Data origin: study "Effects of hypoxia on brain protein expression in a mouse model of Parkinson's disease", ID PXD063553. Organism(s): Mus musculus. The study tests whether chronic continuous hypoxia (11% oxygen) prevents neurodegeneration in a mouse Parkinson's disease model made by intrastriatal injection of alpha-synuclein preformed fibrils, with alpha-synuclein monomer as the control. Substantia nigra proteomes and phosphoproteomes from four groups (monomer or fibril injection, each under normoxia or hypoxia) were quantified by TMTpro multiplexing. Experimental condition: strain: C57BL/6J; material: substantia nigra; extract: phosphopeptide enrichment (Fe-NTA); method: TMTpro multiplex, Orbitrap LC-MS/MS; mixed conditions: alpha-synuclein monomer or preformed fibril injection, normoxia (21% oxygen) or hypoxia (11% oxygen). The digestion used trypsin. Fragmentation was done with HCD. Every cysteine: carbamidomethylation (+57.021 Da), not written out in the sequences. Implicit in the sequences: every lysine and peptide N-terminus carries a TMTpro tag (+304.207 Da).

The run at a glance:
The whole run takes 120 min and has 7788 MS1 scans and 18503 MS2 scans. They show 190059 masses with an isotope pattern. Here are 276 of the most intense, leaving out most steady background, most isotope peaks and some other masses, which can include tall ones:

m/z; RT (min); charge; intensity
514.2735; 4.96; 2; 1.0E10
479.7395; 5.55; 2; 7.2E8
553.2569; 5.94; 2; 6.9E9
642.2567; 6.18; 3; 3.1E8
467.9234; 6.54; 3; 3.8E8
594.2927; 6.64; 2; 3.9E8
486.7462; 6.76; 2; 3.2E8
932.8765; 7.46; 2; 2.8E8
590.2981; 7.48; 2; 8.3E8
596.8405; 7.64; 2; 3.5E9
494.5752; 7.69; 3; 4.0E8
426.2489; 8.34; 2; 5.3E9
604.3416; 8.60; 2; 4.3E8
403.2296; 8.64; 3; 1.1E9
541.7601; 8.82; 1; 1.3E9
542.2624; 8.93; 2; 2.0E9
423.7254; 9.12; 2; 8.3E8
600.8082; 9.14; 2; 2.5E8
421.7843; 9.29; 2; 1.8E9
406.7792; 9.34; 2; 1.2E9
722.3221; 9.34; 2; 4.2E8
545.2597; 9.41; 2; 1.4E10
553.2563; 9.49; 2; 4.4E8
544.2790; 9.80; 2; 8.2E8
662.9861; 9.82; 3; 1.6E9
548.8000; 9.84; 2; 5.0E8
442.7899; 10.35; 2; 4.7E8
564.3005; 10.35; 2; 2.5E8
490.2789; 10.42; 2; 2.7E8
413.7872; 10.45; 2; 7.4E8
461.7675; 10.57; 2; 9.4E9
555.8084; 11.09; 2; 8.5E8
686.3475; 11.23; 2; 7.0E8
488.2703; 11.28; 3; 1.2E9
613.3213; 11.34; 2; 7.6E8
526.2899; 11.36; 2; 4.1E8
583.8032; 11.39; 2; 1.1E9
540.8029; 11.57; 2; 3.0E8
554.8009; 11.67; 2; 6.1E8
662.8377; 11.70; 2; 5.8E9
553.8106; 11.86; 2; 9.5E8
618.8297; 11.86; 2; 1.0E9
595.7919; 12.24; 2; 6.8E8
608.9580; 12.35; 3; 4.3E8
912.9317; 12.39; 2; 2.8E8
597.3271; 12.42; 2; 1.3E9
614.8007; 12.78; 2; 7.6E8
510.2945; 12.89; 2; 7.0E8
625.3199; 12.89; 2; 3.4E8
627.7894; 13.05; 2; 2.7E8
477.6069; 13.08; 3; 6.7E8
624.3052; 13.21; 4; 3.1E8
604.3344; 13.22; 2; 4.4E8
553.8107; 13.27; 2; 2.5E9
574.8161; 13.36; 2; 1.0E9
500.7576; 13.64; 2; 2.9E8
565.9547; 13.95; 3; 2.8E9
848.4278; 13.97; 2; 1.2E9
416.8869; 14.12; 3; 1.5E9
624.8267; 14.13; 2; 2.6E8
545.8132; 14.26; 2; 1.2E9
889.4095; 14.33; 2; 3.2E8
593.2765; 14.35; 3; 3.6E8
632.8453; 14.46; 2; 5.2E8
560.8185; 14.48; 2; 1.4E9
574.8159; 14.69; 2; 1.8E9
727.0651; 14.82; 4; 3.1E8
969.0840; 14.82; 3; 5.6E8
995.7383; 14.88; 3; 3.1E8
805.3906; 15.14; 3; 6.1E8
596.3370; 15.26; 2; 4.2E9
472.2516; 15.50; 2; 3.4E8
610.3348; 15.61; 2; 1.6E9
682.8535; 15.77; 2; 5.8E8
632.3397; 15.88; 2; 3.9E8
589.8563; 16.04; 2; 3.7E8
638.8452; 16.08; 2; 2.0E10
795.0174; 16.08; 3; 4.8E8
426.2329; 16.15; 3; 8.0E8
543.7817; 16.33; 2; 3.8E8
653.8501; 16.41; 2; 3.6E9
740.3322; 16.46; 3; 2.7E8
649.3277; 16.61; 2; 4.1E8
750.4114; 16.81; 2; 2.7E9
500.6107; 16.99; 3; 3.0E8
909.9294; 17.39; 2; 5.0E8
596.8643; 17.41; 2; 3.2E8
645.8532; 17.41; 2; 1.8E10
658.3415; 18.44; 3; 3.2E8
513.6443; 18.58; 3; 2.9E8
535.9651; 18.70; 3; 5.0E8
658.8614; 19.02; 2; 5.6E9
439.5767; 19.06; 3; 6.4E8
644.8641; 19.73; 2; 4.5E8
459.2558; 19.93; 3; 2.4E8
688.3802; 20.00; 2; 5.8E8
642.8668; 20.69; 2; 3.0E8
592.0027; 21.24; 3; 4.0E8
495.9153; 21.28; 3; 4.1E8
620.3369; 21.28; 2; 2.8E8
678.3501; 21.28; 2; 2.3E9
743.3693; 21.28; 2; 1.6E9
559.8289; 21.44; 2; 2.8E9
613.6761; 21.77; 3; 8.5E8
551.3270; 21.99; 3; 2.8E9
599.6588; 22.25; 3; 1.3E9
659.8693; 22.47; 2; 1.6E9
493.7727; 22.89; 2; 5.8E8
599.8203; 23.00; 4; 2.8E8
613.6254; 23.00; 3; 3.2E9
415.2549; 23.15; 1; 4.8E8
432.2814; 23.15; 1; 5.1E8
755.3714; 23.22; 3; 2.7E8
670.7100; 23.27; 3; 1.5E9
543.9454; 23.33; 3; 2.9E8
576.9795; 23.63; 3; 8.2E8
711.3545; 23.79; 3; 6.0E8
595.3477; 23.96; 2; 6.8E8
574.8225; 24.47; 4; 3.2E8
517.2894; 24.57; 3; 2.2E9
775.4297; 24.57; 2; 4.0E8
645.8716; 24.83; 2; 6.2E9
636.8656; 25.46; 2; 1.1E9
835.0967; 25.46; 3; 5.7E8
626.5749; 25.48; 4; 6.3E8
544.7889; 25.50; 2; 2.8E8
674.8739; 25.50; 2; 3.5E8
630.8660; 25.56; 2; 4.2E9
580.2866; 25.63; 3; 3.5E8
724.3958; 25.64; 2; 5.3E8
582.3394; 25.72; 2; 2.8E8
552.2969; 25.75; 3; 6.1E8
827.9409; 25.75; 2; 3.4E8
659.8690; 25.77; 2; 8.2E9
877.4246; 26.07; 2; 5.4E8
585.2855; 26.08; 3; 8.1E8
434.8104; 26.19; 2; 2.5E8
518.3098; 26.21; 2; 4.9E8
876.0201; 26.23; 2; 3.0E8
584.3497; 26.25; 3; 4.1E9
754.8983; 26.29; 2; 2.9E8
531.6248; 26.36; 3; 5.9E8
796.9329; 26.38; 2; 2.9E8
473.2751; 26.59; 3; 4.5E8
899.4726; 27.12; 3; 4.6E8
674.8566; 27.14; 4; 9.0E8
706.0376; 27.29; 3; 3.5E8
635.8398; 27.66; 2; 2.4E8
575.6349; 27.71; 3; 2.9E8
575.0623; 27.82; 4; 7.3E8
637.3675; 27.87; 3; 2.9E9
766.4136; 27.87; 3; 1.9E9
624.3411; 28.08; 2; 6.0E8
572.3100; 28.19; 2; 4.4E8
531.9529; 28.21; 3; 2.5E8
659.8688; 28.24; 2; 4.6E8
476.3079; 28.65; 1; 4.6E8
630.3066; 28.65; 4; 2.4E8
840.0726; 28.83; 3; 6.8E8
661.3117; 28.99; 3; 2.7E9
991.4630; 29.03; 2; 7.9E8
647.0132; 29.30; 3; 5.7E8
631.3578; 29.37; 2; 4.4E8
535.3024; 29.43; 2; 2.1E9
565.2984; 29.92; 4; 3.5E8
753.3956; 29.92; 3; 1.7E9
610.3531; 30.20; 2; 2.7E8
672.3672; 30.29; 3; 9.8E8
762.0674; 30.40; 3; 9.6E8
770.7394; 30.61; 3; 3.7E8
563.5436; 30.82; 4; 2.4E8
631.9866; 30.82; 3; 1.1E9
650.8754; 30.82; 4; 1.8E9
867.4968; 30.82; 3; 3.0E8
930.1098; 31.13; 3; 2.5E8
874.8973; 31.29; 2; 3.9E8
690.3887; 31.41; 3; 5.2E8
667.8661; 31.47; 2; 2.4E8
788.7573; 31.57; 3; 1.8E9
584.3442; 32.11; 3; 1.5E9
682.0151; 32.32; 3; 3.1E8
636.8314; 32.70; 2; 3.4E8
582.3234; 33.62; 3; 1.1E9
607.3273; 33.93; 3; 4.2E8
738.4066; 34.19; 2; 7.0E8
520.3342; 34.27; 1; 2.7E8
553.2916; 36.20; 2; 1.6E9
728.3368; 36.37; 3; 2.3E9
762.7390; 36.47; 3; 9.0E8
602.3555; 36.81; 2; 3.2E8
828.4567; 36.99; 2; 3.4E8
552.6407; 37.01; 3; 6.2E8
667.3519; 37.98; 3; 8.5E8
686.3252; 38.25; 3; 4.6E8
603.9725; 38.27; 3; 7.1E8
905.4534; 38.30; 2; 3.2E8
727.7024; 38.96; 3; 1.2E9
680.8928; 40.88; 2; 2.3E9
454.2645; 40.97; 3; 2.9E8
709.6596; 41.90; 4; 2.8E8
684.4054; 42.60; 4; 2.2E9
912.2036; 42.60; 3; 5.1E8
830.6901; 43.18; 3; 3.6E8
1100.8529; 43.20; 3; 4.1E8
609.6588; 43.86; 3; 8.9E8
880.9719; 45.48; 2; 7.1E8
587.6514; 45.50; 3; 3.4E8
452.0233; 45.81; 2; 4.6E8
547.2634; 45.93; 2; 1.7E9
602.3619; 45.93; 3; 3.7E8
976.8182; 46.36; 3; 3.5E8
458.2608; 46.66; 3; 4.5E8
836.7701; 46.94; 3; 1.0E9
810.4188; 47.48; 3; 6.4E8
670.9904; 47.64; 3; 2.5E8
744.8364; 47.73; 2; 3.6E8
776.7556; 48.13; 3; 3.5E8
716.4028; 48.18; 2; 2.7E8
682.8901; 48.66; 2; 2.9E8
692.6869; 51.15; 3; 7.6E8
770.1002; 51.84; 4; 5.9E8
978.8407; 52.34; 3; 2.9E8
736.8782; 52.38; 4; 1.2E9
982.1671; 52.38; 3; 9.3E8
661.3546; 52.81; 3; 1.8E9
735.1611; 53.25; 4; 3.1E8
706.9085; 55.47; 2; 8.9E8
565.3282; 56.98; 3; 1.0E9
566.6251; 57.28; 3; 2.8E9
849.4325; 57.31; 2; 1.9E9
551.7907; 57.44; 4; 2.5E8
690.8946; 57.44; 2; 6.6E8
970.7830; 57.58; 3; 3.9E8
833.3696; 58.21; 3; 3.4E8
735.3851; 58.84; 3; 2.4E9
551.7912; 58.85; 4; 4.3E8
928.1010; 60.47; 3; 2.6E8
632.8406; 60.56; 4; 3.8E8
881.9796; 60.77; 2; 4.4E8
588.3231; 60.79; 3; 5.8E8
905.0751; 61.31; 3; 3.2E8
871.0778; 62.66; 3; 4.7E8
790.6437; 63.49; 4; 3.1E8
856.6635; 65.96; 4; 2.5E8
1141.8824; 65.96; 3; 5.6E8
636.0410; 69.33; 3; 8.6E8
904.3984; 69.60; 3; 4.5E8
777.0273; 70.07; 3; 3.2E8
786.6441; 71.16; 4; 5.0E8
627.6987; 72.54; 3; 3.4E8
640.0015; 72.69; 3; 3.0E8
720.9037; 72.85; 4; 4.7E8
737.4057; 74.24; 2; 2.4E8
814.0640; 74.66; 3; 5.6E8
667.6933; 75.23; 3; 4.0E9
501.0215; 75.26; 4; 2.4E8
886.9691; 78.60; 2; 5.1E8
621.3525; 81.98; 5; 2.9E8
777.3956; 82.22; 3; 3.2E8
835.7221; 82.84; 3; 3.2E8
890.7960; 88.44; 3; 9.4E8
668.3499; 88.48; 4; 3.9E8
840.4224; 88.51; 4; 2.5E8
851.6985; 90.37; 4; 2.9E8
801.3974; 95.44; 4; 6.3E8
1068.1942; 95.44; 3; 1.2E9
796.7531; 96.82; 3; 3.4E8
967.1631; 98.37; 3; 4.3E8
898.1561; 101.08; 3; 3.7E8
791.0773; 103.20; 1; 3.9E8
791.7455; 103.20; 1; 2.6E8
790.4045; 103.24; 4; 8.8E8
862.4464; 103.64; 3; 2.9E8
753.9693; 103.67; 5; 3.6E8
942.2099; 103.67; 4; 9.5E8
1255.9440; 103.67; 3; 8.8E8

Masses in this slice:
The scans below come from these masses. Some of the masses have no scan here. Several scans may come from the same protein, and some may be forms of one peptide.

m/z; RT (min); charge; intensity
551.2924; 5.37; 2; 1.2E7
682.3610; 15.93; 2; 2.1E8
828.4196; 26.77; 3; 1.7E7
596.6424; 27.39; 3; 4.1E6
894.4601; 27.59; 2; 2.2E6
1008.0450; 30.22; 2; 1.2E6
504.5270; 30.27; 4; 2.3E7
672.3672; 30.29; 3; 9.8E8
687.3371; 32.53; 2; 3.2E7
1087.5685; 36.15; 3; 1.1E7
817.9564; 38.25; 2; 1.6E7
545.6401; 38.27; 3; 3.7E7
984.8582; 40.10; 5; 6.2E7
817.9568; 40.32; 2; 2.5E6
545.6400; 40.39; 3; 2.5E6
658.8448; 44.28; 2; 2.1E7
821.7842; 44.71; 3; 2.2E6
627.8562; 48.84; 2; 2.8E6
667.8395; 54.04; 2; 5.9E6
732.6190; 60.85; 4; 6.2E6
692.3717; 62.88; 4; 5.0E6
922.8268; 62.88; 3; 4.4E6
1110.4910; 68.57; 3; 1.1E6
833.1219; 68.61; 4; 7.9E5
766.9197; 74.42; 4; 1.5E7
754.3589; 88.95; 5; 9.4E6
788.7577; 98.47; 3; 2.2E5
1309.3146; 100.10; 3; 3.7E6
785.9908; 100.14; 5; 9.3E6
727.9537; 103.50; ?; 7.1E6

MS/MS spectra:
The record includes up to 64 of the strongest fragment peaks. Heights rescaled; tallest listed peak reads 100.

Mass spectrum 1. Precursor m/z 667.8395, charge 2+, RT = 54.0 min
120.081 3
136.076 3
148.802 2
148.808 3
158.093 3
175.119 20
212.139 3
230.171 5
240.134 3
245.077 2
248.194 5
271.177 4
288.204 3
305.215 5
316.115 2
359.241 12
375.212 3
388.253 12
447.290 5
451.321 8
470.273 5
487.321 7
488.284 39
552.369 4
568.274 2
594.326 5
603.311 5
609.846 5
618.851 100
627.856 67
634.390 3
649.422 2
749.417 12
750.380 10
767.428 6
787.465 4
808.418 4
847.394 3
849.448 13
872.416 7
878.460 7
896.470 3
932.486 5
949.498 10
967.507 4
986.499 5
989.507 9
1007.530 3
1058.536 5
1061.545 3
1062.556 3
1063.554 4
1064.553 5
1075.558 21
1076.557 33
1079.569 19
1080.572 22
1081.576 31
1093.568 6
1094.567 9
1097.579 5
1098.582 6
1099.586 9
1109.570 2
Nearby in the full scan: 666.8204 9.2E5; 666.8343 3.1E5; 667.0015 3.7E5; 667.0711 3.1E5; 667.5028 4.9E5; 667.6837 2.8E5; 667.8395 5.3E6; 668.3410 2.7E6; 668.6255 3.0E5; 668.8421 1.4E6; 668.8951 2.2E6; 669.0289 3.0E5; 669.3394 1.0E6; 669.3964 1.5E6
Explained peaks:
  175.119 y1 +R
  288.204 y2 +I
  359.241 y3 +A
  488.284 y4 +E
  603.311 y5 +D
  750.380 y6 +F
  849.448 y7 +V
  847.394 b4
  158.093 y1-NH3
  271.177 y2-NH3
  470.273 y4-H2O
  487.321 b2-H3PO4
  634.390 b3-H3PO4
  749.417 b4-H3PO4
  878.460 b5-H3PO4
  949.498 b6-H3PO4
  618.851 prec-H3PO4^2
  245.077 DE internal
  316.115 DEA internal
  120.081 Imm-F
  305.215 whole tag
ID: T[Phospho]VFDEAIR (confident)

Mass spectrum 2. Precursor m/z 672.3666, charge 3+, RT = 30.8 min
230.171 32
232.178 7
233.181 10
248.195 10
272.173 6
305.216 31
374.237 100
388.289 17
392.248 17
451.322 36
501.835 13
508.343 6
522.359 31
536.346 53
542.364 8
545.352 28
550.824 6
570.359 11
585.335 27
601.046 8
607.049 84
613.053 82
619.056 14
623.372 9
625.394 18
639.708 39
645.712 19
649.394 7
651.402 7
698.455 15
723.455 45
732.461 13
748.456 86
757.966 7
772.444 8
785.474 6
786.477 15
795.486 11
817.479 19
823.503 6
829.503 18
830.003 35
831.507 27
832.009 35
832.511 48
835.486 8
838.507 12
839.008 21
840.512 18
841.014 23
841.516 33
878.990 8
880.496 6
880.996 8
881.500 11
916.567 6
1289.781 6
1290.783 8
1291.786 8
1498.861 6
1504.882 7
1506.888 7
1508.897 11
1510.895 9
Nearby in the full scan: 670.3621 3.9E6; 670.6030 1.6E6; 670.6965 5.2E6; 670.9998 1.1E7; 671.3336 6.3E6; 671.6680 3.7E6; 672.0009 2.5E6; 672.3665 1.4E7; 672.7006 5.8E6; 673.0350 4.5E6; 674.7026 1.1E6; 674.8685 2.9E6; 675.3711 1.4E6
Explained peaks:
  451.322 y1 +K
  522.359 y2 +A
  651.402 y3 +E
  748.456 y4 +P
  772.444 y8^2
  550.824 b4^2
  817.479 y5-H3PO4
  625.394 y6-H3PO4^2
  723.455 y8-H3PO4^2
  570.359 b3-H3PO4
  501.835 b4-H3PO4^2
  585.335 b5-H3PO4^2
  639.708 prec-H3PO4^3
  305.216 whole tag
ID: S[Phospho]PVKS[Phospho]PEAK (confident)

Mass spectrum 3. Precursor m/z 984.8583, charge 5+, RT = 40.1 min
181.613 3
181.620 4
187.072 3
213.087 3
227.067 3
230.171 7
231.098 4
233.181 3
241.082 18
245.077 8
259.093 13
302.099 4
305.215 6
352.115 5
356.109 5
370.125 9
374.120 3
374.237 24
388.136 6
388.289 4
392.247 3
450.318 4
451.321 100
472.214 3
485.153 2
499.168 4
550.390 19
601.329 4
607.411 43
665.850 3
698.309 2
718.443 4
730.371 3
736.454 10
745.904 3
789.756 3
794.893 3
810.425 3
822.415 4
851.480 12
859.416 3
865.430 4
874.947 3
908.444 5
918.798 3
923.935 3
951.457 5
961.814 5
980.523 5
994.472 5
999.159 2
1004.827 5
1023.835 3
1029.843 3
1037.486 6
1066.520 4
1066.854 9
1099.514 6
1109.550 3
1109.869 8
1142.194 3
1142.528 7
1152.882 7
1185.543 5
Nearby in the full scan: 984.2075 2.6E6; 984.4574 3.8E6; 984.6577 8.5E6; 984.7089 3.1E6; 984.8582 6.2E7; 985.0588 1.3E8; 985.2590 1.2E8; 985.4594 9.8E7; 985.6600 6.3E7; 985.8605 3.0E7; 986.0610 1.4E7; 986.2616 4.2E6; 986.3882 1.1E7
Explained peaks:
  451.321 y1 +K
  550.390 y2 +V
  607.411 y3 +G
  736.454 y4 +E
  851.480 y5 +D
  980.523 y6 +E
  472.214 b1 +S[Phospho]
  698.309 b3 +PE
  601.329 b5^2 +AK
  665.850 b6^2 +E
  730.371 b7^2 +E
  794.893 b8^2 +E
  859.416 b9^2 +E
  923.935 b10^2 +E
  822.415 b13^3 +GEK
  865.430 b14^3 +E
  908.444 b15^3 +E
  951.457 b16^3 +E
  994.472 b17^3 +E
  1037.486 b18^3 +E
  1142.194 b21^3 +GQE
  718.443 y4-H2O
  745.904 b8-H3PO4^2
  810.425 b9-H3PO4^2
  874.947 b10-H3PO4^2
  187.072 EG internal
  227.067 ED-H2O internal
  231.098 EE-CO internal
  241.082 EE-H2O internal
  245.077 ED internal
  259.093 EE internal
  302.099 DEG internal
  356.109 EED-H2O internal
  370.125 EEE-H2O internal
  374.120 EED internal
  388.136 EEE internal
  305.215 whole tag
  1142.528 b21^3 isotope
ID: S[Phospho]PEAKEEEEEGEKEEEEEGQEEEEEEDEGVK (confident)

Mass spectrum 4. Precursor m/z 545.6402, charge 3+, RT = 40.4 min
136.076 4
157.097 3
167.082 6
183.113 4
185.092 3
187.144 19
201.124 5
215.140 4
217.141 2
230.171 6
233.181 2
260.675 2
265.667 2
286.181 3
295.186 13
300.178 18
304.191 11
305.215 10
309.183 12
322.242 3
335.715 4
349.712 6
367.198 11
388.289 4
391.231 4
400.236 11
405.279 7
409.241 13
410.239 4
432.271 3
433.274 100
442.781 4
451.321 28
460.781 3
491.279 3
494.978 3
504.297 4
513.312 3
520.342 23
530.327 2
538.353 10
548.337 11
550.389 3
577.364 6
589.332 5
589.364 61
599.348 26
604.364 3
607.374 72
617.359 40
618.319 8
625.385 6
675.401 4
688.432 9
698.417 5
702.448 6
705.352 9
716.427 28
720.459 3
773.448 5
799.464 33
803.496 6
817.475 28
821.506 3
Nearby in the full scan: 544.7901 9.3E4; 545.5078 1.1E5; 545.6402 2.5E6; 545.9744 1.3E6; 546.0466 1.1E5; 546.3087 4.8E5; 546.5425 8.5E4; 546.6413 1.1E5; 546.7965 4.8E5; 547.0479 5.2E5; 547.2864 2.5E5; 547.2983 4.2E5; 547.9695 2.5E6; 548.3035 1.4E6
Explained peaks:
  451.321 y1 +K
  618.319 y2 +S[Phospho]
  705.352 y3 +S
  433.274 b1 +Q
  530.327 b2 +P
  617.359 b3 +S
  716.427 b4 +V
  817.475 b5 +T
  520.342 y2-H3PO4
  260.675 y2-H3PO4^2
  607.374 y3-H3PO4
  304.191 y3-H3PO4^2
  720.459 y4-H3PO4
  821.506 y5-H3PO4
  599.348 b3-H2O
  698.417 b4-H2O
  799.464 b5-H2O
  405.279 a1
  589.364 a3
  688.432 a4
  157.097 PS-CO internal
  167.082 PS-H2O internal
  183.113 VT-H2O internal
  185.092 PS internal
  187.144 TI-CO internal
  201.124 VT internal
  215.140 TI internal
  305.215 whole tag
ID: QPSVTISS[Phospho]K (confident)

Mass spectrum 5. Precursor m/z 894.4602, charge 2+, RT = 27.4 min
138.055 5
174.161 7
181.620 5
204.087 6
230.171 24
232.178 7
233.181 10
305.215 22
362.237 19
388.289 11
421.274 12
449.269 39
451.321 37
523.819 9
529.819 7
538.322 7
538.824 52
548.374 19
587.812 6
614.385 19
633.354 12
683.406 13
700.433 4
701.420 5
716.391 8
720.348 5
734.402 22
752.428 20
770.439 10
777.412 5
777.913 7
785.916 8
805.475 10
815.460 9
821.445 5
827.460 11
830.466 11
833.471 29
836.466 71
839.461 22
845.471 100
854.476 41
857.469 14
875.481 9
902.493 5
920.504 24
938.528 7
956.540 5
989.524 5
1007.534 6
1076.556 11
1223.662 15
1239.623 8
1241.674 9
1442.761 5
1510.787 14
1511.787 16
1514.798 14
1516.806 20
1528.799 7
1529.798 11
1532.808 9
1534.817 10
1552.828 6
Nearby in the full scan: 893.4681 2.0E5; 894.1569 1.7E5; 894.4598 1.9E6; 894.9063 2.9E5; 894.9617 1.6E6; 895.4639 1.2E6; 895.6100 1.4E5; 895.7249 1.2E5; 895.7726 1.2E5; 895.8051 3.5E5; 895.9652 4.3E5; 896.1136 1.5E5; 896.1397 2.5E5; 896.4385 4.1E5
Explained peaks:
  451.321 y1 +K
  614.385 y2 +Y
  362.237 b1 +G
  449.269 b2 +S
  633.354 b4 +PS
  734.402 b5 +T
  833.471 b6 +V
  920.504 b7 +S
  1007.534 b8 +S
  683.406 y3-H3PO4
  770.439 y4-H3PO4
  857.469 y5-H3PO4
  956.540 y6-H3PO4
  1241.674 y9-H3PO4
  716.391 b5-H2O
  815.460 b6-H2O
  902.493 b7-H2O
  989.524 b8-H2O
  1076.556 b9-H3PO4
  1239.623 b10-H3PO4
  421.274 a2
  805.475 a6
  845.471 prec-H3PO4^2
  305.215 whole tag
ID: GSPSTVSSS[Phospho]YK (likely) or GSPSTVSS[Phospho]SYK (unlikely)
Same sequence; the site is what is uncertain.

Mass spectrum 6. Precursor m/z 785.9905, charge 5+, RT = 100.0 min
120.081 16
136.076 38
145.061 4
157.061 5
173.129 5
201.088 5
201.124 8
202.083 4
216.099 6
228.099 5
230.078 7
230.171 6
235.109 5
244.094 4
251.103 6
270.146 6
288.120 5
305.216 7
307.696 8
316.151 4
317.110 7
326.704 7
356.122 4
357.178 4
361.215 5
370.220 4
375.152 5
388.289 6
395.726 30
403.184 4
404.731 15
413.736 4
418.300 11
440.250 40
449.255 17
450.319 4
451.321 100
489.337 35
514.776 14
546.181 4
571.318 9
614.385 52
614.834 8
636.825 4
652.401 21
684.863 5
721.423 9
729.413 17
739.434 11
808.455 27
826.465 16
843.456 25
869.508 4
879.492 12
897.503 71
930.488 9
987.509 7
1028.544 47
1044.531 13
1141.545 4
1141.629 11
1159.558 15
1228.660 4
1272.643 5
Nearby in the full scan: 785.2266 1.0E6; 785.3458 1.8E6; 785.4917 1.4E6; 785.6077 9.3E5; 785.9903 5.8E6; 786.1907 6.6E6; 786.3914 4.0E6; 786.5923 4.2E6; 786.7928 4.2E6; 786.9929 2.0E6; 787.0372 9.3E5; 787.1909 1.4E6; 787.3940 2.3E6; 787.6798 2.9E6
Explained peaks:
  451.321 y1 +K
  614.385 y2 +Y
  307.696 y2^2
  729.413 y3 +D
  843.456 y5 +GG
  930.488 y6 +S
  987.509 y7 +G
  1044.531 y8 +G
  1159.558 y9 +N[Deamidated]
  1272.643 y10 +L
  636.825 y10^2
  418.300 b1 +L
  489.337 b2 +A
  652.401 b3 +Y
  739.434 b4 +S
  826.465 b5 +S
  897.503 b6 +A
  1028.544 b7 +M
  1141.629 b8 +L
  1228.660 b9 +S
  1141.545 y9-H2O
  721.423 b4-H2O
  808.455 b5-H2O
  879.492 b6-H2O
  869.508 a6
  145.061 GS internal
  173.129 LS-CO internal
  201.088 AE internal
  201.124 LS internal
  202.083 GGS internal
  216.099 SQ internal
  230.078 N[Deamidated]GG internal
  235.109 AY internal
  251.103 YS internal
  288.120 SAE internal
  316.151 SLD internal
  317.110 N[Deamidated]GGS internal
  375.152 SSAE internal
  403.184 SSLD internal
  120.081 Imm-F
  136.076 Imm-Y
  305.216 whole tag
ID: LAYSSAMLSSAESSLDFSQSSSLLN[Deamidated]GGSGGDYK (probable)

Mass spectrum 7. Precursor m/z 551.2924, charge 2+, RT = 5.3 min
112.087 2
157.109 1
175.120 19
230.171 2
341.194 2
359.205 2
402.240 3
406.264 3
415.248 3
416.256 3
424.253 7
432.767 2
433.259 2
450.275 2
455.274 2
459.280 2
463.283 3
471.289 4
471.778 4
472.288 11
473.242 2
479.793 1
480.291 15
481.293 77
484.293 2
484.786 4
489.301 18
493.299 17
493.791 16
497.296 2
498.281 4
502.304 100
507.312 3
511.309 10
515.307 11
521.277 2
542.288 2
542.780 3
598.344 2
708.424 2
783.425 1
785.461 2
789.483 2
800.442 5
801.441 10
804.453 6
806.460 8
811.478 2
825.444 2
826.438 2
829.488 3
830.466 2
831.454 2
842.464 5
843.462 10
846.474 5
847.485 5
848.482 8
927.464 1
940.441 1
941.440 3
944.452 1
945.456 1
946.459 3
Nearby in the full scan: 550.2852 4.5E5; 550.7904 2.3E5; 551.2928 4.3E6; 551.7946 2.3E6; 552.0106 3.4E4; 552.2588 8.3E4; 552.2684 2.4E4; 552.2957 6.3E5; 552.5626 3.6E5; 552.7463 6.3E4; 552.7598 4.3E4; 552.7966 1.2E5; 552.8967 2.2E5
Explained peaks: nothing assigned
ID: none found

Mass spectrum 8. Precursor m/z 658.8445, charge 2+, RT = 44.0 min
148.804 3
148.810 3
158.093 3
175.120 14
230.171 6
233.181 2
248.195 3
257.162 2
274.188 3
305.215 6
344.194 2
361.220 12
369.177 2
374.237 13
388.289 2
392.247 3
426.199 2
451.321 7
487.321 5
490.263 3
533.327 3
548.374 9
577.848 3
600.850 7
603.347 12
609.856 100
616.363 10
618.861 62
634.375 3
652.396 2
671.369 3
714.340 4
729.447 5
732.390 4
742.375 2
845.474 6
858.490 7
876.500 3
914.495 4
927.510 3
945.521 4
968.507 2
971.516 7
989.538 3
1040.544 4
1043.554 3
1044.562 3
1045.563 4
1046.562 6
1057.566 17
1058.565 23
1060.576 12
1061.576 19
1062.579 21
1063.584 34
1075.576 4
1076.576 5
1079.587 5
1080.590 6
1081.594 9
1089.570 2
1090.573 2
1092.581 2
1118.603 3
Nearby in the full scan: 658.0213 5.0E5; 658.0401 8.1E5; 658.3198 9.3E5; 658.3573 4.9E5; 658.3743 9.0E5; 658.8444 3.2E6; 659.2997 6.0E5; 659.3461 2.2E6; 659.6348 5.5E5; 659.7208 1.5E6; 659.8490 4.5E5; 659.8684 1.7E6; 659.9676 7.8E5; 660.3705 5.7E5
Explained peaks:
  175.120 y1 +R
  274.188 y2 +V
  361.220 y3 +S
  490.263 y4 +E
  603.347 y5 +L
  732.390 y6 +E
  845.474 y7 +I
  714.340 b3 +S[Phospho]IE
  158.093 y1-NH3
  257.162 y2-NH3
  344.194 y3-NH3
  487.321 b2-H3PO4
  616.363 b3-H3PO4
  729.447 b4-H3PO4
  858.490 b5-H3PO4
  945.521 b6-H3PO4
  609.856 prec-H3PO4^2
  305.215 whole tag
ID: S[Phospho]IELESVR (confident)

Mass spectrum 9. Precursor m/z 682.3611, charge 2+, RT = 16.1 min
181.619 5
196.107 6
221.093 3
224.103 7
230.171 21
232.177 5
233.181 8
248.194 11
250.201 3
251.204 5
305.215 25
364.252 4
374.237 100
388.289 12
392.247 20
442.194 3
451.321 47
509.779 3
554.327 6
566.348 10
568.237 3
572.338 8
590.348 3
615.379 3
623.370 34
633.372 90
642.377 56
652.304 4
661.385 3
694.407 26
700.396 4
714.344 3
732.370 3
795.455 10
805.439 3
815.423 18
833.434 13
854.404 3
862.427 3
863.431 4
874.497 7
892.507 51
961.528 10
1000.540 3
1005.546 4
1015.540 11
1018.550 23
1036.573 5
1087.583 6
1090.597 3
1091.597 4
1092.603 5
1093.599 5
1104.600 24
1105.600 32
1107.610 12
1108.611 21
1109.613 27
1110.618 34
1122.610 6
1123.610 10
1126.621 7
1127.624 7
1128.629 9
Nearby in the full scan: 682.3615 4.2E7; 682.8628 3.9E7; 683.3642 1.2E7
Explained peaks:
  451.321 y1 +K
  566.348 y2 +D
  623.370 y3 +G
  694.407 y4 +A
  795.455 y5 +T
  892.507 y6 +P
  874.497 y6-H2O
  572.338 b3-H3PO4
  652.304 b3-H2O
  700.396 b5-H3PO4
  815.423 b6-H3PO4
  633.372 prec-H3PO4^2
  442.194 PTAGD internal
  305.215 whole tag
ID: S[Phospho]PTAGDK (confident)

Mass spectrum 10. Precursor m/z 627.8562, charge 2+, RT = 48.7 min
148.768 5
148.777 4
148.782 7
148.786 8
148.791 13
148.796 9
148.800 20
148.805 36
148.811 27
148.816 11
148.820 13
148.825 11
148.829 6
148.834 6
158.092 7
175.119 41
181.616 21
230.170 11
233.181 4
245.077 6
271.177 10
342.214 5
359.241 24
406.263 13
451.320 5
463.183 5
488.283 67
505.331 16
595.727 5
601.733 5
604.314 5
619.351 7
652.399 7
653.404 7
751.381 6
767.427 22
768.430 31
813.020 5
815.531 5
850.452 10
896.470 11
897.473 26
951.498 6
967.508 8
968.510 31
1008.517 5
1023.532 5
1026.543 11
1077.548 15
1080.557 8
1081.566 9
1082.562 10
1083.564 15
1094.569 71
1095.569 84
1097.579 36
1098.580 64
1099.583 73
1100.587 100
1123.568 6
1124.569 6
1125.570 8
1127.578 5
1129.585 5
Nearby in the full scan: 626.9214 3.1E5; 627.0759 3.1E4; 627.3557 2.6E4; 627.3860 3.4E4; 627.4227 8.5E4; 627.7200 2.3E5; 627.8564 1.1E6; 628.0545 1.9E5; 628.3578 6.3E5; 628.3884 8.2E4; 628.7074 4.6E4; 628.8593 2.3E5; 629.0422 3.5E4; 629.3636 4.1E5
Against scan 1, this peptide measures about 79.97 Da lighter. Recurring here: scan 1's y1, y3 and y4. Moved by the same mass: scan 1's b4 to 767.427.
Explained peaks:
  175.119 y1 +R
  359.241 y3 +AI
  488.283 y4 +E
  406.263 b1 +T
  505.331 b2 +V
  652.399 b3 +F
  767.427 b4 +D
  896.470 b5 +E
  967.508 b6 +A
  158.092 y1-NH3
  271.177 y2-NH3
  342.214 y3-NH3
  463.183 FDEA internal
ID: TVFDEAIR (confident)

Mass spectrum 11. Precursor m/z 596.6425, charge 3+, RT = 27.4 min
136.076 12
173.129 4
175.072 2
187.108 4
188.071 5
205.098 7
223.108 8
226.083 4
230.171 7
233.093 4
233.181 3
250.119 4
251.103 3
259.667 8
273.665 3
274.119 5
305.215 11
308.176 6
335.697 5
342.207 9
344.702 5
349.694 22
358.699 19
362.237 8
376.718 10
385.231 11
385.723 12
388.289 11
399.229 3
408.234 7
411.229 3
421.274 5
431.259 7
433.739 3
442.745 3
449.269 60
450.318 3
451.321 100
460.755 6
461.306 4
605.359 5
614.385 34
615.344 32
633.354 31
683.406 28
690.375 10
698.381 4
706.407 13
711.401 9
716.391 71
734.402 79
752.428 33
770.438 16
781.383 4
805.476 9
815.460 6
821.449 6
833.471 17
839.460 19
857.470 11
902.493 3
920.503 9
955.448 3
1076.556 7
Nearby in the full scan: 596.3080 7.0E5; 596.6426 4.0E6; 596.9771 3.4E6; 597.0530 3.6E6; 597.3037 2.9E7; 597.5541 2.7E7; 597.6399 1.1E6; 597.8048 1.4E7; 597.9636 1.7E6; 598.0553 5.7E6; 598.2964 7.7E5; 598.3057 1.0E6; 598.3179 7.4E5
Explained peaks:
  451.321 y1 +K
  614.385 y2 +Y
  781.383 y3 +S[Phospho]
  955.448 y5 +SS
  362.237 b1 +G
  449.269 b2 +S
  633.354 b4 +PS
  734.402 b5 +T
  833.471 b6 +V
  920.503 b7 +S
  683.406 y3-H3PO4
  342.207 y3-H3PO4^2
  770.438 y4-H3PO4
  385.723 y4-H3PO4^2
  857.470 y5-H3PO4
  431.259 b2-H2O
  615.344 b4-H2O
  716.391 b5-H2O
  815.460 b6-H2O
  902.493 b7-H2O
  1076.556 b9-H3PO4
  421.274 a2
  605.359 a4
  706.407 a5
  805.476 a6
  175.072 SS internal
  187.108 VS internal
  136.076 Imm-Y
  305.215 whole tag
ID: GSPSTVSSS[Phospho]YK (confident)

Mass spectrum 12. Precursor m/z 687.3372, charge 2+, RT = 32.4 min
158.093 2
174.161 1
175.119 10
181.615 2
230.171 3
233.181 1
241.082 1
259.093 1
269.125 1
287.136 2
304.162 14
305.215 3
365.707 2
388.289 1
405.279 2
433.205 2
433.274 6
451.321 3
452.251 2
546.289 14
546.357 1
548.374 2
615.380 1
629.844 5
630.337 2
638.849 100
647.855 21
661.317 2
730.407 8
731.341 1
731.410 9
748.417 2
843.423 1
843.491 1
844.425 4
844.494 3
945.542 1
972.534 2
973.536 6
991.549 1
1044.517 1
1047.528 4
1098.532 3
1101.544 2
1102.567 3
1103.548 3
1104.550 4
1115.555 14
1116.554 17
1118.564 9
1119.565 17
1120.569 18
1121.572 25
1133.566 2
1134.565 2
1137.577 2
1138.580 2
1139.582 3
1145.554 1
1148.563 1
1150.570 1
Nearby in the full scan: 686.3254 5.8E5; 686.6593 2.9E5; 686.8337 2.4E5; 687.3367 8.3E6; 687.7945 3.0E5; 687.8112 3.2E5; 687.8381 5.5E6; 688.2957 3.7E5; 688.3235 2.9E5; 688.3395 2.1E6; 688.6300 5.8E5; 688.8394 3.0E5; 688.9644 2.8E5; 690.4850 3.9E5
Explained peaks:
  175.119 y1 +R
  304.162 y2 +E
  433.205 y3 +E
  546.289 y4 +I
  661.317 y5 +D
  433.274 b1 +Q
  546.357 b2 +L
  158.093 y1-NH3
  287.136 y2-NH3
  843.423 y7-H3PO4
  615.380 b3-H3PO4
  730.407 b4-H3PO4
  843.491 b5-H3PO4
  972.534 b6-H3PO4
  405.279 a1
  305.215 whole tag
ID: QLS[Phospho]DIEER (confident)

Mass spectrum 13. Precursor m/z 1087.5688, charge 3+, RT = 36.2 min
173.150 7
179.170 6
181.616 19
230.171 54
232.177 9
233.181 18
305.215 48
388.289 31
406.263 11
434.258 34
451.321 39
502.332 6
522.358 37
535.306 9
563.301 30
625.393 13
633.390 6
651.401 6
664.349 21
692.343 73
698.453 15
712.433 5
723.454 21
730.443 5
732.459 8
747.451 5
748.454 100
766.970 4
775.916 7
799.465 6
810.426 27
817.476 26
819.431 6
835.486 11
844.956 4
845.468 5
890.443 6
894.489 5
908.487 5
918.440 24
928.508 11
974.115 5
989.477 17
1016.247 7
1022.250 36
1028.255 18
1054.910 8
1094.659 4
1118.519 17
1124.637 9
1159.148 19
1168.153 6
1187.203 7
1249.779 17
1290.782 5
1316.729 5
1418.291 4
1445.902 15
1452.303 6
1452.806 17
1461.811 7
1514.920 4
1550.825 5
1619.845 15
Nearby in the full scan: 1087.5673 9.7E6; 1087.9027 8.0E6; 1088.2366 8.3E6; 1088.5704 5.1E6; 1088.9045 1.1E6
Relative to scan 2, this peptide measures about 1245.61 Da heavier. Shared peaks include scan 2's y1, y2, y3 and y4.
Explained peaks:
  451.321 y1 +K
  522.358 y2 +A
  651.401 y3 +E
  748.454 y4 +P
  434.258 b1 +E
  563.301 b2 +E
  692.343 b3 +E
  918.440 b5 +PE
  989.477 b6 +A
  1118.519 b7 +E
  1550.825 b8 +K
  775.916 b8^2
  633.390 y3-H2O
  730.443 y4-H2O
  817.476 y5-H3PO4
  1249.779 y6-H3PO4
  625.393 y6-H3PO4^2
  1445.902 y8-H3PO4
  723.454 y8-H3PO4^2
  1619.845 b9-H3PO4
  810.426 b9-H3PO4^2
  908.487 b11-H3PO4^2
  1124.637 b12-H3PO4^2
  406.263 a1
  535.306 a2
  664.349 a3
  890.443 a5
  1054.910 prec-H3PO4^3
  305.215 whole tag
ID: EEEPEAEKS[Phospho]PVKS[Phospho]PEAK (confident)

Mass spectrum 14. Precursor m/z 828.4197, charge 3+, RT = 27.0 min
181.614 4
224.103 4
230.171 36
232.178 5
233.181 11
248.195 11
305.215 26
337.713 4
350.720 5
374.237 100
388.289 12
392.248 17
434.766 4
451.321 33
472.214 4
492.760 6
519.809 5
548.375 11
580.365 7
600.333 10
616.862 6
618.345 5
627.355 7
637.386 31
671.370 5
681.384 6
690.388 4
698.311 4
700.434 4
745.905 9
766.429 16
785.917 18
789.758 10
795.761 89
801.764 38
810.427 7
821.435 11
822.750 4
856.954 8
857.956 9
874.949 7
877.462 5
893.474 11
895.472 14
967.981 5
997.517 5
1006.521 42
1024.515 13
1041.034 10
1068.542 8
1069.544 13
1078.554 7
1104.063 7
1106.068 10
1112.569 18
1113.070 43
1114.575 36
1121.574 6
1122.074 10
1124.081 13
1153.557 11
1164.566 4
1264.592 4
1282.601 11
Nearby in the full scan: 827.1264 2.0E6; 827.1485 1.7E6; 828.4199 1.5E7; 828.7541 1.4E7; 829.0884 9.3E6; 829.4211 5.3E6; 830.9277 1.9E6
Against scan 3, the neutral mass is about 2437.02 Da lighter. The peaks in common include scan 3's b1, b3 and y1.
Explained peaks:
  451.321 y1 +K
  580.365 y2 +E
  637.386 y3 +G
  766.429 y4 +E
  895.472 y5 +E
  1024.515 y6 +E
  1153.557 y7 +E
  1282.601 y8 +E
  857.956 y9^2 +K
  893.474 y10^2 +A
  1006.521 y12^2 +PE
  472.214 b1 +S[Phospho]
  698.311 b3 +PE
  877.462 y5-H2O
  1264.592 y8-H2O
  997.517 y12-H2O^2
  600.333 b3-H3PO4
  671.370 b4-H3PO4
  616.862 b6-H3PO4^2
  681.384 b7-H3PO4^2
  745.905 b8-H3PO4^2
  810.427 b9-H3PO4^2
  874.949 b10-H3PO4^2
  967.981 b12-H3PO4^2
  795.761 prec-H3PO4^3
  822.750 prec-NH3^3
  305.215 whole tag
ID: S[Phospho]PEAKEEEEEGEK (confident)

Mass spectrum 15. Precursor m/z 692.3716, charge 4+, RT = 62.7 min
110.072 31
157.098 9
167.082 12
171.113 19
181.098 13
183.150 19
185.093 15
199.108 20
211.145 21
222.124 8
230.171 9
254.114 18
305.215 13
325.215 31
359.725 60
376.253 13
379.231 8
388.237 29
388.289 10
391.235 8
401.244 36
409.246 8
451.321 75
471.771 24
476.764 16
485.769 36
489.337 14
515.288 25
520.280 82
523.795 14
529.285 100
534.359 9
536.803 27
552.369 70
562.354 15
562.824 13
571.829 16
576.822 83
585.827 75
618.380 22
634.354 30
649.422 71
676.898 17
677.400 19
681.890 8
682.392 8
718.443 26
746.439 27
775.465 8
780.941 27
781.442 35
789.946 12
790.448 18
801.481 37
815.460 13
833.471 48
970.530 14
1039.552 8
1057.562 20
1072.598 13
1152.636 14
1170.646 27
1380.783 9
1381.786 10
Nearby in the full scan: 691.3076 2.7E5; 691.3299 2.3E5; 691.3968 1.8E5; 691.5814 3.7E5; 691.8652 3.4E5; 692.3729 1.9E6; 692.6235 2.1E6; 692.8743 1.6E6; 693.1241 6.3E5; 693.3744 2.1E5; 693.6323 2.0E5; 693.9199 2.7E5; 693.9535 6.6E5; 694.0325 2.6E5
Explained peaks:
  451.321 y1 +K
  552.369 y2 +T
  649.422 y3 +P
  325.215 y3^2
  376.253 b1 +A
  489.337 b2 +L
  618.380 b3 +E
  746.439 b4 +Q
  833.471 b5 +S
  970.530 b6 +H
  485.769 b6^2
  1057.562 b7 +S
  529.285 b7^2
  1170.646 b8 +L
  585.827 b8^2
  634.354 b9^2 +P
  1380.783 b10 +L
  789.946 b12^2 +PT
  534.359 y2-H2O
  718.443 y4-H3PO4
  359.725 y4-H3PO4^2
  815.460 b5-H2O
  476.764 b6-H2O^2
  1039.552 b7-H2O
  520.280 b7-H2O^2
  1152.636 b8-H2O
  576.822 b8-H2O^2
  681.890 b10-H2O^2
  780.941 b12-H2O^2
  157.098 PS-CO internal
  167.082 PS-H2O internal
  171.113 PT-CO internal
  181.098 PT-H2O internal
  183.150 LP-CO internal
  185.093 PS internal
  199.108 PT internal
  211.145 LP internal
  409.246 PLPT internal
  110.072 Imm-H
  305.215 whole tag
  682.392 b10-H2O^2 isotope
  781.442 b12-H2O^2 isotope
  790.448 b12^2 isotope
  1381.786 b10 isotope
ID: ALEQSHSLPLPTPSSTS[Phospho]PTK (probable)

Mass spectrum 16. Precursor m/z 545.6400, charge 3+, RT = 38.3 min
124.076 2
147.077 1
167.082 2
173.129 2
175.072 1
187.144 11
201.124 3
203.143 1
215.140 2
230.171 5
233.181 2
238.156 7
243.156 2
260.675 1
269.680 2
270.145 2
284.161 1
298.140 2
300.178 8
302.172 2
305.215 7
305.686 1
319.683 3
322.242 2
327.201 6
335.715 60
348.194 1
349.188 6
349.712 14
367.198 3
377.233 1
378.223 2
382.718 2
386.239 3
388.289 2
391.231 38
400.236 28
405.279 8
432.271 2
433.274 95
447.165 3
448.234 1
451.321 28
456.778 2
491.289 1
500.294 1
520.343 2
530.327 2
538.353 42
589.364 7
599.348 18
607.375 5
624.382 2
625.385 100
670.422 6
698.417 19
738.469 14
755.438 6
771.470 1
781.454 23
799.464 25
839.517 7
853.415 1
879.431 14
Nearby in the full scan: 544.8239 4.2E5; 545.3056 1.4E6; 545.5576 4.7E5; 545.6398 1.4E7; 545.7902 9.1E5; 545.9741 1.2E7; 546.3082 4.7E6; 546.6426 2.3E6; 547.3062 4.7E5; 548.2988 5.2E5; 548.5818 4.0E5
Same precursor as scan 4, but 2 min earlier. A modification may sit on another residue here, which would move the fragments between the two sites. Recurring here: scan 4's b1, b2 and y1.
Explained peaks:
  451.321 y1 +K
  538.353 y2 +S
  269.680 y2^2
  625.385 y3 +S
  738.469 y4 +I
  839.517 y5 +T
  433.274 b1 +Q
  530.327 b2 +P
  520.343 y2-H2O
  260.675 y2-H2O^2
  607.375 y3-H2O
  599.348 b3-H3PO4
  698.417 b4-H3PO4
  799.464 b5-H3PO4
  879.431 b5-H2O
  405.279 a1
  147.077 SS-CO internal
  173.129 VT-CO internal
  175.072 SS internal
  187.144 TI-CO internal
  201.124 VT internal
  215.140 TI internal
  284.161 TIS-H2O internal
  302.172 TIS internal
  305.215 whole tag
ID: QPS[Phospho]VTISSK (confident)

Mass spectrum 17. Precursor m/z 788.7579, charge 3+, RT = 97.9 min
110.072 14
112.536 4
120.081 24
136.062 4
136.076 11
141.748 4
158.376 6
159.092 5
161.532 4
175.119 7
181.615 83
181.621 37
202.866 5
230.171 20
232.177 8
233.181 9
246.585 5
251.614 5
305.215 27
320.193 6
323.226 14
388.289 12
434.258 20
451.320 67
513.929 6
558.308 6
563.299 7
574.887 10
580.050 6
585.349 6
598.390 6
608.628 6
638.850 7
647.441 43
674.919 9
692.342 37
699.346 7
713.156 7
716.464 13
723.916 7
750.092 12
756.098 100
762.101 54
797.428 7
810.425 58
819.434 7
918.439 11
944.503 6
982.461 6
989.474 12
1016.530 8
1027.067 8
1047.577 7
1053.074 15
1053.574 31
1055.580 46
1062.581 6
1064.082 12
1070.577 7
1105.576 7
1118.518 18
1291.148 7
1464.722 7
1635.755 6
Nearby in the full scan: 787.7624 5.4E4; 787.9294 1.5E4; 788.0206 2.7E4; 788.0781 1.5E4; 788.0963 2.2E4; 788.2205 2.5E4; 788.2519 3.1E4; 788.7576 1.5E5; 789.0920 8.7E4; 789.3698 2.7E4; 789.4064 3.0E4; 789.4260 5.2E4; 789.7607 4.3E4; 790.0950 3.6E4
Against scan 13, the neutral mass is about 896.43 Da lighter. The peaks in common include that scan's b1, b2, b3, b5, b6, b7 and y1.
Explained peaks:
  451.320 y1 +K
  647.441 y3 +PV
  723.916 y7^2
  558.308 y9^3 +PE
  434.258 b1 +E
  563.299 b2 +E
  692.342 b3 +E
  918.439 b5 +PE
  989.474 b6 +A
  1118.518 b7 +E
  716.464 y4-H3PO4
  574.887 y5-H3PO4^2
  810.425 b9-H3PO4^2
  756.098 prec-H3PO4^3
  305.215 whole tag
ID: EEEPEAEKS[Phospho]PVK (confident)

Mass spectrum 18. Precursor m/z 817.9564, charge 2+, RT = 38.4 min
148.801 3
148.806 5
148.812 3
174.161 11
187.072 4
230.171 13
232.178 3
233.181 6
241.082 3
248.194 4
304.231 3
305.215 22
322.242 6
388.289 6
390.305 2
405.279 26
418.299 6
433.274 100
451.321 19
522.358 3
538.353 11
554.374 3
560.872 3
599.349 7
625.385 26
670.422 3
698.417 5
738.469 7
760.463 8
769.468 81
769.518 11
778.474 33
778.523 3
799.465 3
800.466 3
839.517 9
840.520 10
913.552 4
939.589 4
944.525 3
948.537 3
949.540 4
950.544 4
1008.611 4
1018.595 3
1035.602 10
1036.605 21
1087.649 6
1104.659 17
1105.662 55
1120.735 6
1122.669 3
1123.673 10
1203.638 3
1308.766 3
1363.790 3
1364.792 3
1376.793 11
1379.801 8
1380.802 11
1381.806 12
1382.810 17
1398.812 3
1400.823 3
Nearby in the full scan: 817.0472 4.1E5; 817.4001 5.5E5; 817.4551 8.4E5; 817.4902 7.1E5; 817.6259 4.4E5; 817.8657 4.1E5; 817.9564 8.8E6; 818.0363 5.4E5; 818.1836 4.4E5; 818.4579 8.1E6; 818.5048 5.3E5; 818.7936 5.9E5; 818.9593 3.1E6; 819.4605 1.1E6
Same neutral mass as scan 16, at another charge and at about the same time. The peaks in common include that scan's b1, y1, y2, y3, y4 and y5.
Explained peaks:
  451.321 y1 +K
  538.353 y2 +S
  625.385 y3 +S
  738.469 y4 +I
  839.517 y5 +T
  433.274 b1 +Q
  1104.659 y8-H3PO4
  599.349 b3-H3PO4
  698.417 b4-H3PO4
  799.465 b5-H3PO4
  405.279 a1
  305.215 whole tag
ID: QPS[Phospho]VTISSK (confident)

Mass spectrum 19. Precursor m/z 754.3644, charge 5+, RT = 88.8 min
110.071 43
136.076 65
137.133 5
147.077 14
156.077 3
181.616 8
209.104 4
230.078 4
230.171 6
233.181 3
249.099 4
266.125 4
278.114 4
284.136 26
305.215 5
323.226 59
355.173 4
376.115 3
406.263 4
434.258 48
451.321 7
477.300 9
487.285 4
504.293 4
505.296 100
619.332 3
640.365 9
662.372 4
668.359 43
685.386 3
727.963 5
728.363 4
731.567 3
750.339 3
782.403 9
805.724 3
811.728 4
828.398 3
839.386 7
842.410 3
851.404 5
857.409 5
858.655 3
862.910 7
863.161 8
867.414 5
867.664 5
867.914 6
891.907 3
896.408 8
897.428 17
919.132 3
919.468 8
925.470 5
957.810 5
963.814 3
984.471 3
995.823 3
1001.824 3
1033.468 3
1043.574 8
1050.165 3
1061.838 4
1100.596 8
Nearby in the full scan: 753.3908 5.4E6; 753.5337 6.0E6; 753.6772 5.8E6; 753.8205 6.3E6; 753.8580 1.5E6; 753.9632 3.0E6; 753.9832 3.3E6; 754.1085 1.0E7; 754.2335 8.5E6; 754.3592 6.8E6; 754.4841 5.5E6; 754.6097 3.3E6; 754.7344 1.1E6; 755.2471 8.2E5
Explained peaks: nothing assigned
ID: no peptide assigned

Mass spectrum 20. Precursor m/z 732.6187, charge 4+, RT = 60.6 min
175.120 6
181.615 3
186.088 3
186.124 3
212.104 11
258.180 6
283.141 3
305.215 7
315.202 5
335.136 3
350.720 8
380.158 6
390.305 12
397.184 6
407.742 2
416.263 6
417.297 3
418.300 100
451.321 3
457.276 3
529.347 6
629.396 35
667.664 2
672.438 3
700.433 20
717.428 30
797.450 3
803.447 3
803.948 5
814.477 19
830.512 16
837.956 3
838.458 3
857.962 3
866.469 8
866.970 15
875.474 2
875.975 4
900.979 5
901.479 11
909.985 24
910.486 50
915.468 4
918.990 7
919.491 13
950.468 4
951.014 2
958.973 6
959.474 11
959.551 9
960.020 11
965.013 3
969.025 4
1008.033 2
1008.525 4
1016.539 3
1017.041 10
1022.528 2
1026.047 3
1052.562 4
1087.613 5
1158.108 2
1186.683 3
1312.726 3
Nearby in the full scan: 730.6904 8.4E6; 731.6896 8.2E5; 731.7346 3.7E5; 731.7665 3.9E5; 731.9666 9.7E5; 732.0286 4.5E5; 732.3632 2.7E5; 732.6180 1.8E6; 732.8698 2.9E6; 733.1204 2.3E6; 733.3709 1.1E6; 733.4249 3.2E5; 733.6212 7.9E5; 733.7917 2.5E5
Explained peaks:
  175.120 y1 +R
  416.263 y3 +QI
  529.347 y4 +I
  717.428 y6 +ST
  830.512 y7 +L
  959.551 y8 +E
  1087.613 y9 +Q
  1186.683 y10 +V
  418.300 b1 +I
  629.396 b3 +PN
  700.433 b4 +A
  814.477 b5 +N
  1312.726 y12-H3PO4
  803.447 y14-H3PO4^2
  875.474 y16-H3PO4^2
  958.973 y17-H3PO4^2
  797.450 b5-NH3
  390.305 a1
  672.438 a4
  186.088 NA internal
  212.104 PN internal
  283.141 PNA internal
  397.184 PNAN internal
  305.215 whole tag
  803.948 y14-H3PO4^2 isotope
  875.975 y16-H3PO4^2 isotope
  959.474 y17-H3PO4^2 isotope
ID: IPNANVS[Phospho]GSHRGS[Phospho]VQELSTIQIR (likely) or IPNANVSGS[Phospho]HRGS[Phospho]VQELSTIQIR (unlikely) or IPNANVS[Phospho]GS[Phospho]HRGSVQELSTIQIR (unlikely)
Same sequence; the site is what is uncertain.

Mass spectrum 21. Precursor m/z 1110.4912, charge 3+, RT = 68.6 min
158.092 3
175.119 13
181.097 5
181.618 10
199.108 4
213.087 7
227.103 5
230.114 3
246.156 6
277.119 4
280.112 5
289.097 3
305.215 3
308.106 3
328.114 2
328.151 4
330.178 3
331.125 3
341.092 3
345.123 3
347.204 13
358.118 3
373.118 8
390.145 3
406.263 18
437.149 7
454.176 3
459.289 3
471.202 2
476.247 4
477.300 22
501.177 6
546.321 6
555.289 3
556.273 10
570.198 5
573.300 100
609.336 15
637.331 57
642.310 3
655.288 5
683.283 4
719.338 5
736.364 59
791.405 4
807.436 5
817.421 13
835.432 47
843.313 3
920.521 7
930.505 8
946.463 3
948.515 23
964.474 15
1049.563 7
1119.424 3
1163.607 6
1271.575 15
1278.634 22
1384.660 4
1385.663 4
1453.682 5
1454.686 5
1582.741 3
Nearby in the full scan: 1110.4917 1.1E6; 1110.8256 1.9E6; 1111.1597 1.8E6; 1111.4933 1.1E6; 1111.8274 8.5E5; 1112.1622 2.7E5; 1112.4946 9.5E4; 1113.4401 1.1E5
Explained peaks:
  175.119 y1 +R
  246.156 y2 +A
  347.204 y3 +T
  476.247 y4 +E
  573.300 y5 +P
  736.364 y6 +Y
  964.474 y8 +EV
  556.273 y9^2 +F
  1271.575 y10 +C
  1384.660 y11 +L
  406.263 b1 +T
  477.300 b2 +A
  637.331 b3 +C
  835.432 b5 +PT
  948.515 b6 +I
  1049.563 b7 +T
  1163.607 b8 +N
  1278.634 b9 +D
  158.092 y1-NH3
  330.178 y3-NH3
  230.114 y4-NH3^2
  555.289 y5-H2O
  719.338 y6-NH3
  946.463 y8-H2O
  1453.682 y12-H3PO4
  459.289 b2-H2O
  817.421 b5-H2O
  930.505 b6-H2O
  609.336 a3
  807.436 a5
  920.521 a6
  181.097 PT-H2O internal
  199.108 PT internal
  213.087 DP internal
  227.103 PE internal
  277.119 FE internal
  280.112 CF-CO internal
  289.097 CQ internal
  308.106 CF internal
  328.114 DPD internal
  328.151 PET internal
  331.125 TND internal
  373.118 PDC internal
  437.149 CFE internal
  501.177 PDCQ internal
  642.310 PTITND internal
  305.215 whole tag
  1385.663 y11 isotope
  1454.686 y12-H3PO4 isotope
ID: TACPTITNDPDCQS[Phospho]LCFEVYPETAR (confident)

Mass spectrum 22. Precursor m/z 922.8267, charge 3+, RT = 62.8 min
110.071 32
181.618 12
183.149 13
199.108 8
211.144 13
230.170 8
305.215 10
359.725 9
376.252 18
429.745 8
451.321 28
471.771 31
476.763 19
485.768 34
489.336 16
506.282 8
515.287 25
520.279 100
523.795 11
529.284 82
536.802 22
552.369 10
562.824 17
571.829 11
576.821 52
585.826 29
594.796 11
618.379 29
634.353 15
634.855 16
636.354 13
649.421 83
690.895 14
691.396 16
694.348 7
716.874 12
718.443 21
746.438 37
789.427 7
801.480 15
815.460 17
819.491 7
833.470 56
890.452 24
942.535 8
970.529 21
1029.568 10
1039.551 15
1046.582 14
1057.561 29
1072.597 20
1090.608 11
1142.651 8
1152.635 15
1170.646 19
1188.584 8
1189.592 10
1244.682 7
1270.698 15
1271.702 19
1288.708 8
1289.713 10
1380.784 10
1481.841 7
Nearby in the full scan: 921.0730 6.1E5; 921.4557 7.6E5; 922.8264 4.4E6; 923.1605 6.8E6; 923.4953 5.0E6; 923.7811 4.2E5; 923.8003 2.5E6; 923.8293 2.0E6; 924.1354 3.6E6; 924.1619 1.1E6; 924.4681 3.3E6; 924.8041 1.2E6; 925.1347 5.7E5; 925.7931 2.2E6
The same neutral mass as scan 15, at another charge and at about the same time. Shared peaks include scan 15's b7^2, b8, b8^2, b9^2, b10, y1, y2 and y3.
Explained peaks:
  451.321 y1 +K
  552.369 y2 +T
  649.421 y3 +P
  1188.584 y8
  594.796 y8^2
  376.252 b1 +A
  489.336 b2 +L
  618.379 b3 +E
  746.438 b4 +Q
  833.470 b5 +S
  970.529 b6 +H
  485.768 b6^2
  1057.561 b7 +S
  529.284 b7^2
  1170.646 b8 +L
  585.826 b8^2
  634.353 b9^2 +P
  1380.784 b10 +L
  690.895 b10^2
  718.443 y4-H3PO4
  359.725 y4-H3PO4^2
  819.491 y5-H3PO4
  1090.608 y8-H3PO4
  1288.708 y10-H3PO4
  890.452 y14-NH3^2
  815.460 b5-H2O
  476.763 b6-H2O^2
  1039.551 b7-H2O
  520.279 b7-H2O^2
  1152.635 b8-H2O
  576.821 b8-H2O^2
  942.535 a6
  1029.568 a7
  1142.651 a8
  183.149 LP-CO internal
  199.108 PT internal
  211.144 LP internal
  110.071 Imm-H
  305.215 whole tag
  634.855 b9^2 isotope
  691.396 b10^2 isotope
  1189.592 y8 isotope
  1289.713 y10-H3PO4 isotope
ID: ALEQSHSLPLPTPSSTS[Phospho]PTK (confident)

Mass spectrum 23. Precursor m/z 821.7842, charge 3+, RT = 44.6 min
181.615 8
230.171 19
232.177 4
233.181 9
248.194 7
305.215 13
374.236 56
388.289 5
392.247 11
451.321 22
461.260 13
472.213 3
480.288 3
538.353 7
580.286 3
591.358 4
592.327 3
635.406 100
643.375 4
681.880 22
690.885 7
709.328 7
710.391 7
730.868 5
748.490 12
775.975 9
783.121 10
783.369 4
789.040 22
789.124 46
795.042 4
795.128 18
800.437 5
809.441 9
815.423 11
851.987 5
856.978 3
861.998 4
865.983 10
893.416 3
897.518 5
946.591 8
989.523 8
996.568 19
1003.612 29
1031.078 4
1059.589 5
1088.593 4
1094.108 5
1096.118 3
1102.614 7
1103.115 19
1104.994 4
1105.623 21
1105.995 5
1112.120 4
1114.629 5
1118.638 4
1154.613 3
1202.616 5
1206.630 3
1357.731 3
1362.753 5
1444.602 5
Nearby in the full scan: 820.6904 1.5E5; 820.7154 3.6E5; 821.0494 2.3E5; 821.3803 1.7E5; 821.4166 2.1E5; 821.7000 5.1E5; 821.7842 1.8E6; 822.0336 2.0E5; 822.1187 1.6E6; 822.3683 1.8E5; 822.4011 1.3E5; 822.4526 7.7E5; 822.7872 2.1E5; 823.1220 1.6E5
Explained peaks:
  451.321 y1 +K
  538.353 y2 +S
  635.406 y3 +P
  748.490 y4 +L
  946.591 y6 +PT
  1003.612 y7 +G
  1118.638 y8 +D
  775.975 y9^2 +K
  861.998 y11^2 +GD
  897.518 y12^2 +A
  996.568 y14^2 +PT
  472.213 b1 +S[Phospho]
  730.868 b8^2
  643.375 b4-H3PO4
  815.423 b6-H3PO4
  1362.753 b8-H3PO4
  681.880 b8-H3PO4^2
  710.391 b9-H3PO4^2
  809.441 b11-H3PO4^2
  865.983 b12-H3PO4^2
  789.124 prec-H3PO4^3
  305.215 whole tag
ID: S[Phospho]PTAGDKDGPTLPSK (confident)

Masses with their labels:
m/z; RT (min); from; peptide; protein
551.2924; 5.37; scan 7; unknown; -
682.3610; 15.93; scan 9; S[Phospho]PTAGDK; Slc24a2 (or a close relative)
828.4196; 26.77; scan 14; S[Phospho]PEAKEEEEEGEK; Nefm
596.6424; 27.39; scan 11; GSPSTVSSS[Phospho]YK; Nefm
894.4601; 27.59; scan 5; GSPSTVSSS[Phospho]YK (site uncertain); Nefm
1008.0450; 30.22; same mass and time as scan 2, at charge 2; S[Phospho]PVKS[Phospho]PEAK; Nefm
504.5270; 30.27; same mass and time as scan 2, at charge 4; S[Phospho]PVKS[Phospho]PEAK; Nefm
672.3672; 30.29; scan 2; S[Phospho]PVKS[Phospho]PEAK; Nefm
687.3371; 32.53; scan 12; QLS[Phospho]DIEER; Nefm
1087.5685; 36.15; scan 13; EEEPEAEKS[Phospho]PVKS[Phospho]PEAK; Nefm
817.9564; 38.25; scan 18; QPS[Phospho]VTISSK; Nefm
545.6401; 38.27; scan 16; QPS[Phospho]VTISSK; Nefm
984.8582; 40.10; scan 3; S[Phospho]PEAKEEEEEGEKEEEEEGQEEEEEEDEGVK; Nefm
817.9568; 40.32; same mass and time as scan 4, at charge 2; QPSVTISS[Phospho]K; Nefm
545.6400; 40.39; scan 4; QPSVTISS[Phospho]K; Nefm
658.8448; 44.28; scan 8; S[Phospho]IELESVR; Nefm
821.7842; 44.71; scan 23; S[Phospho]PTAGDKDGPTLPSK; Slc24a2 (or a close relative)
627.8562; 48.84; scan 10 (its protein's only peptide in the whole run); TVFDEAIR; Rac1 (or a close relative) (rests on one peptide)
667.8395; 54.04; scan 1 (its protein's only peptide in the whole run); T[Phospho]VFDEAIR; Rac1 (or a close relative) (rests on one peptide)
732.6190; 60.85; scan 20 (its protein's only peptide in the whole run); IPNANVS[Phospho]GSHRGS[Phospho]VQELSTIQIR (site uncertain); Kcnd2 (rests on one peptide)
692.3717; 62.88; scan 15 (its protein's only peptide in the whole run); ALEQSHSLPLPTPSSTS[Phospho]PTK; Mcf2l (rests on one peptide)
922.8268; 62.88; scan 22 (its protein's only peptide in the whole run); ALEQSHSLPLPTPSSTS[Phospho]PTK; Mcf2l (rests on one peptide)
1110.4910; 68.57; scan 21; TACPTITNDPDCQS[Phospho]LCFEVYPETAR; Slc24a2 (or a close relative)
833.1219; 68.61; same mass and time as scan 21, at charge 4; TACPTITNDPDCQS[Phospho]LCFEVYPETAR; Slc24a2 (or a close relative)
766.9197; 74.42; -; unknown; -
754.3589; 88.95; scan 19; unknown; -
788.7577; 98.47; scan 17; EEEPEAEKS[Phospho]PVK; Nefm
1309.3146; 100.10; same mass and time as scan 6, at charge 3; LAYSSAMLSSAESSLDFSQSSSLLN[Deamidated]GGSGGDYK; Nefm
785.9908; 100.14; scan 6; LAYSSAMLSSAESSLDFSQSSSLLN[Deamidated]GGSGGDYK; Nefm
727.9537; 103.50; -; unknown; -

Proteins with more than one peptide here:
- Scans 2, 3, 4, 5, 6, 8, 11, 12, 13, 14, 16, 17 and 18: 10 peptides of Neurofilament medium polypeptide (Nefm, P08553). These scans cover residues 43-53, 61-93, 326-333, 342-349, 426-434 and 494-536 of its 848 residues.
- Scans 9, 21 and 23: 3 peptides of Isoform 2 of Sodium/potassium/calcium exchanger 2 (Slc24a2, Q8BUN9-2). These scans cover residues 325-349 and 374-388 of its 711 residues. Each could also come from a close relative.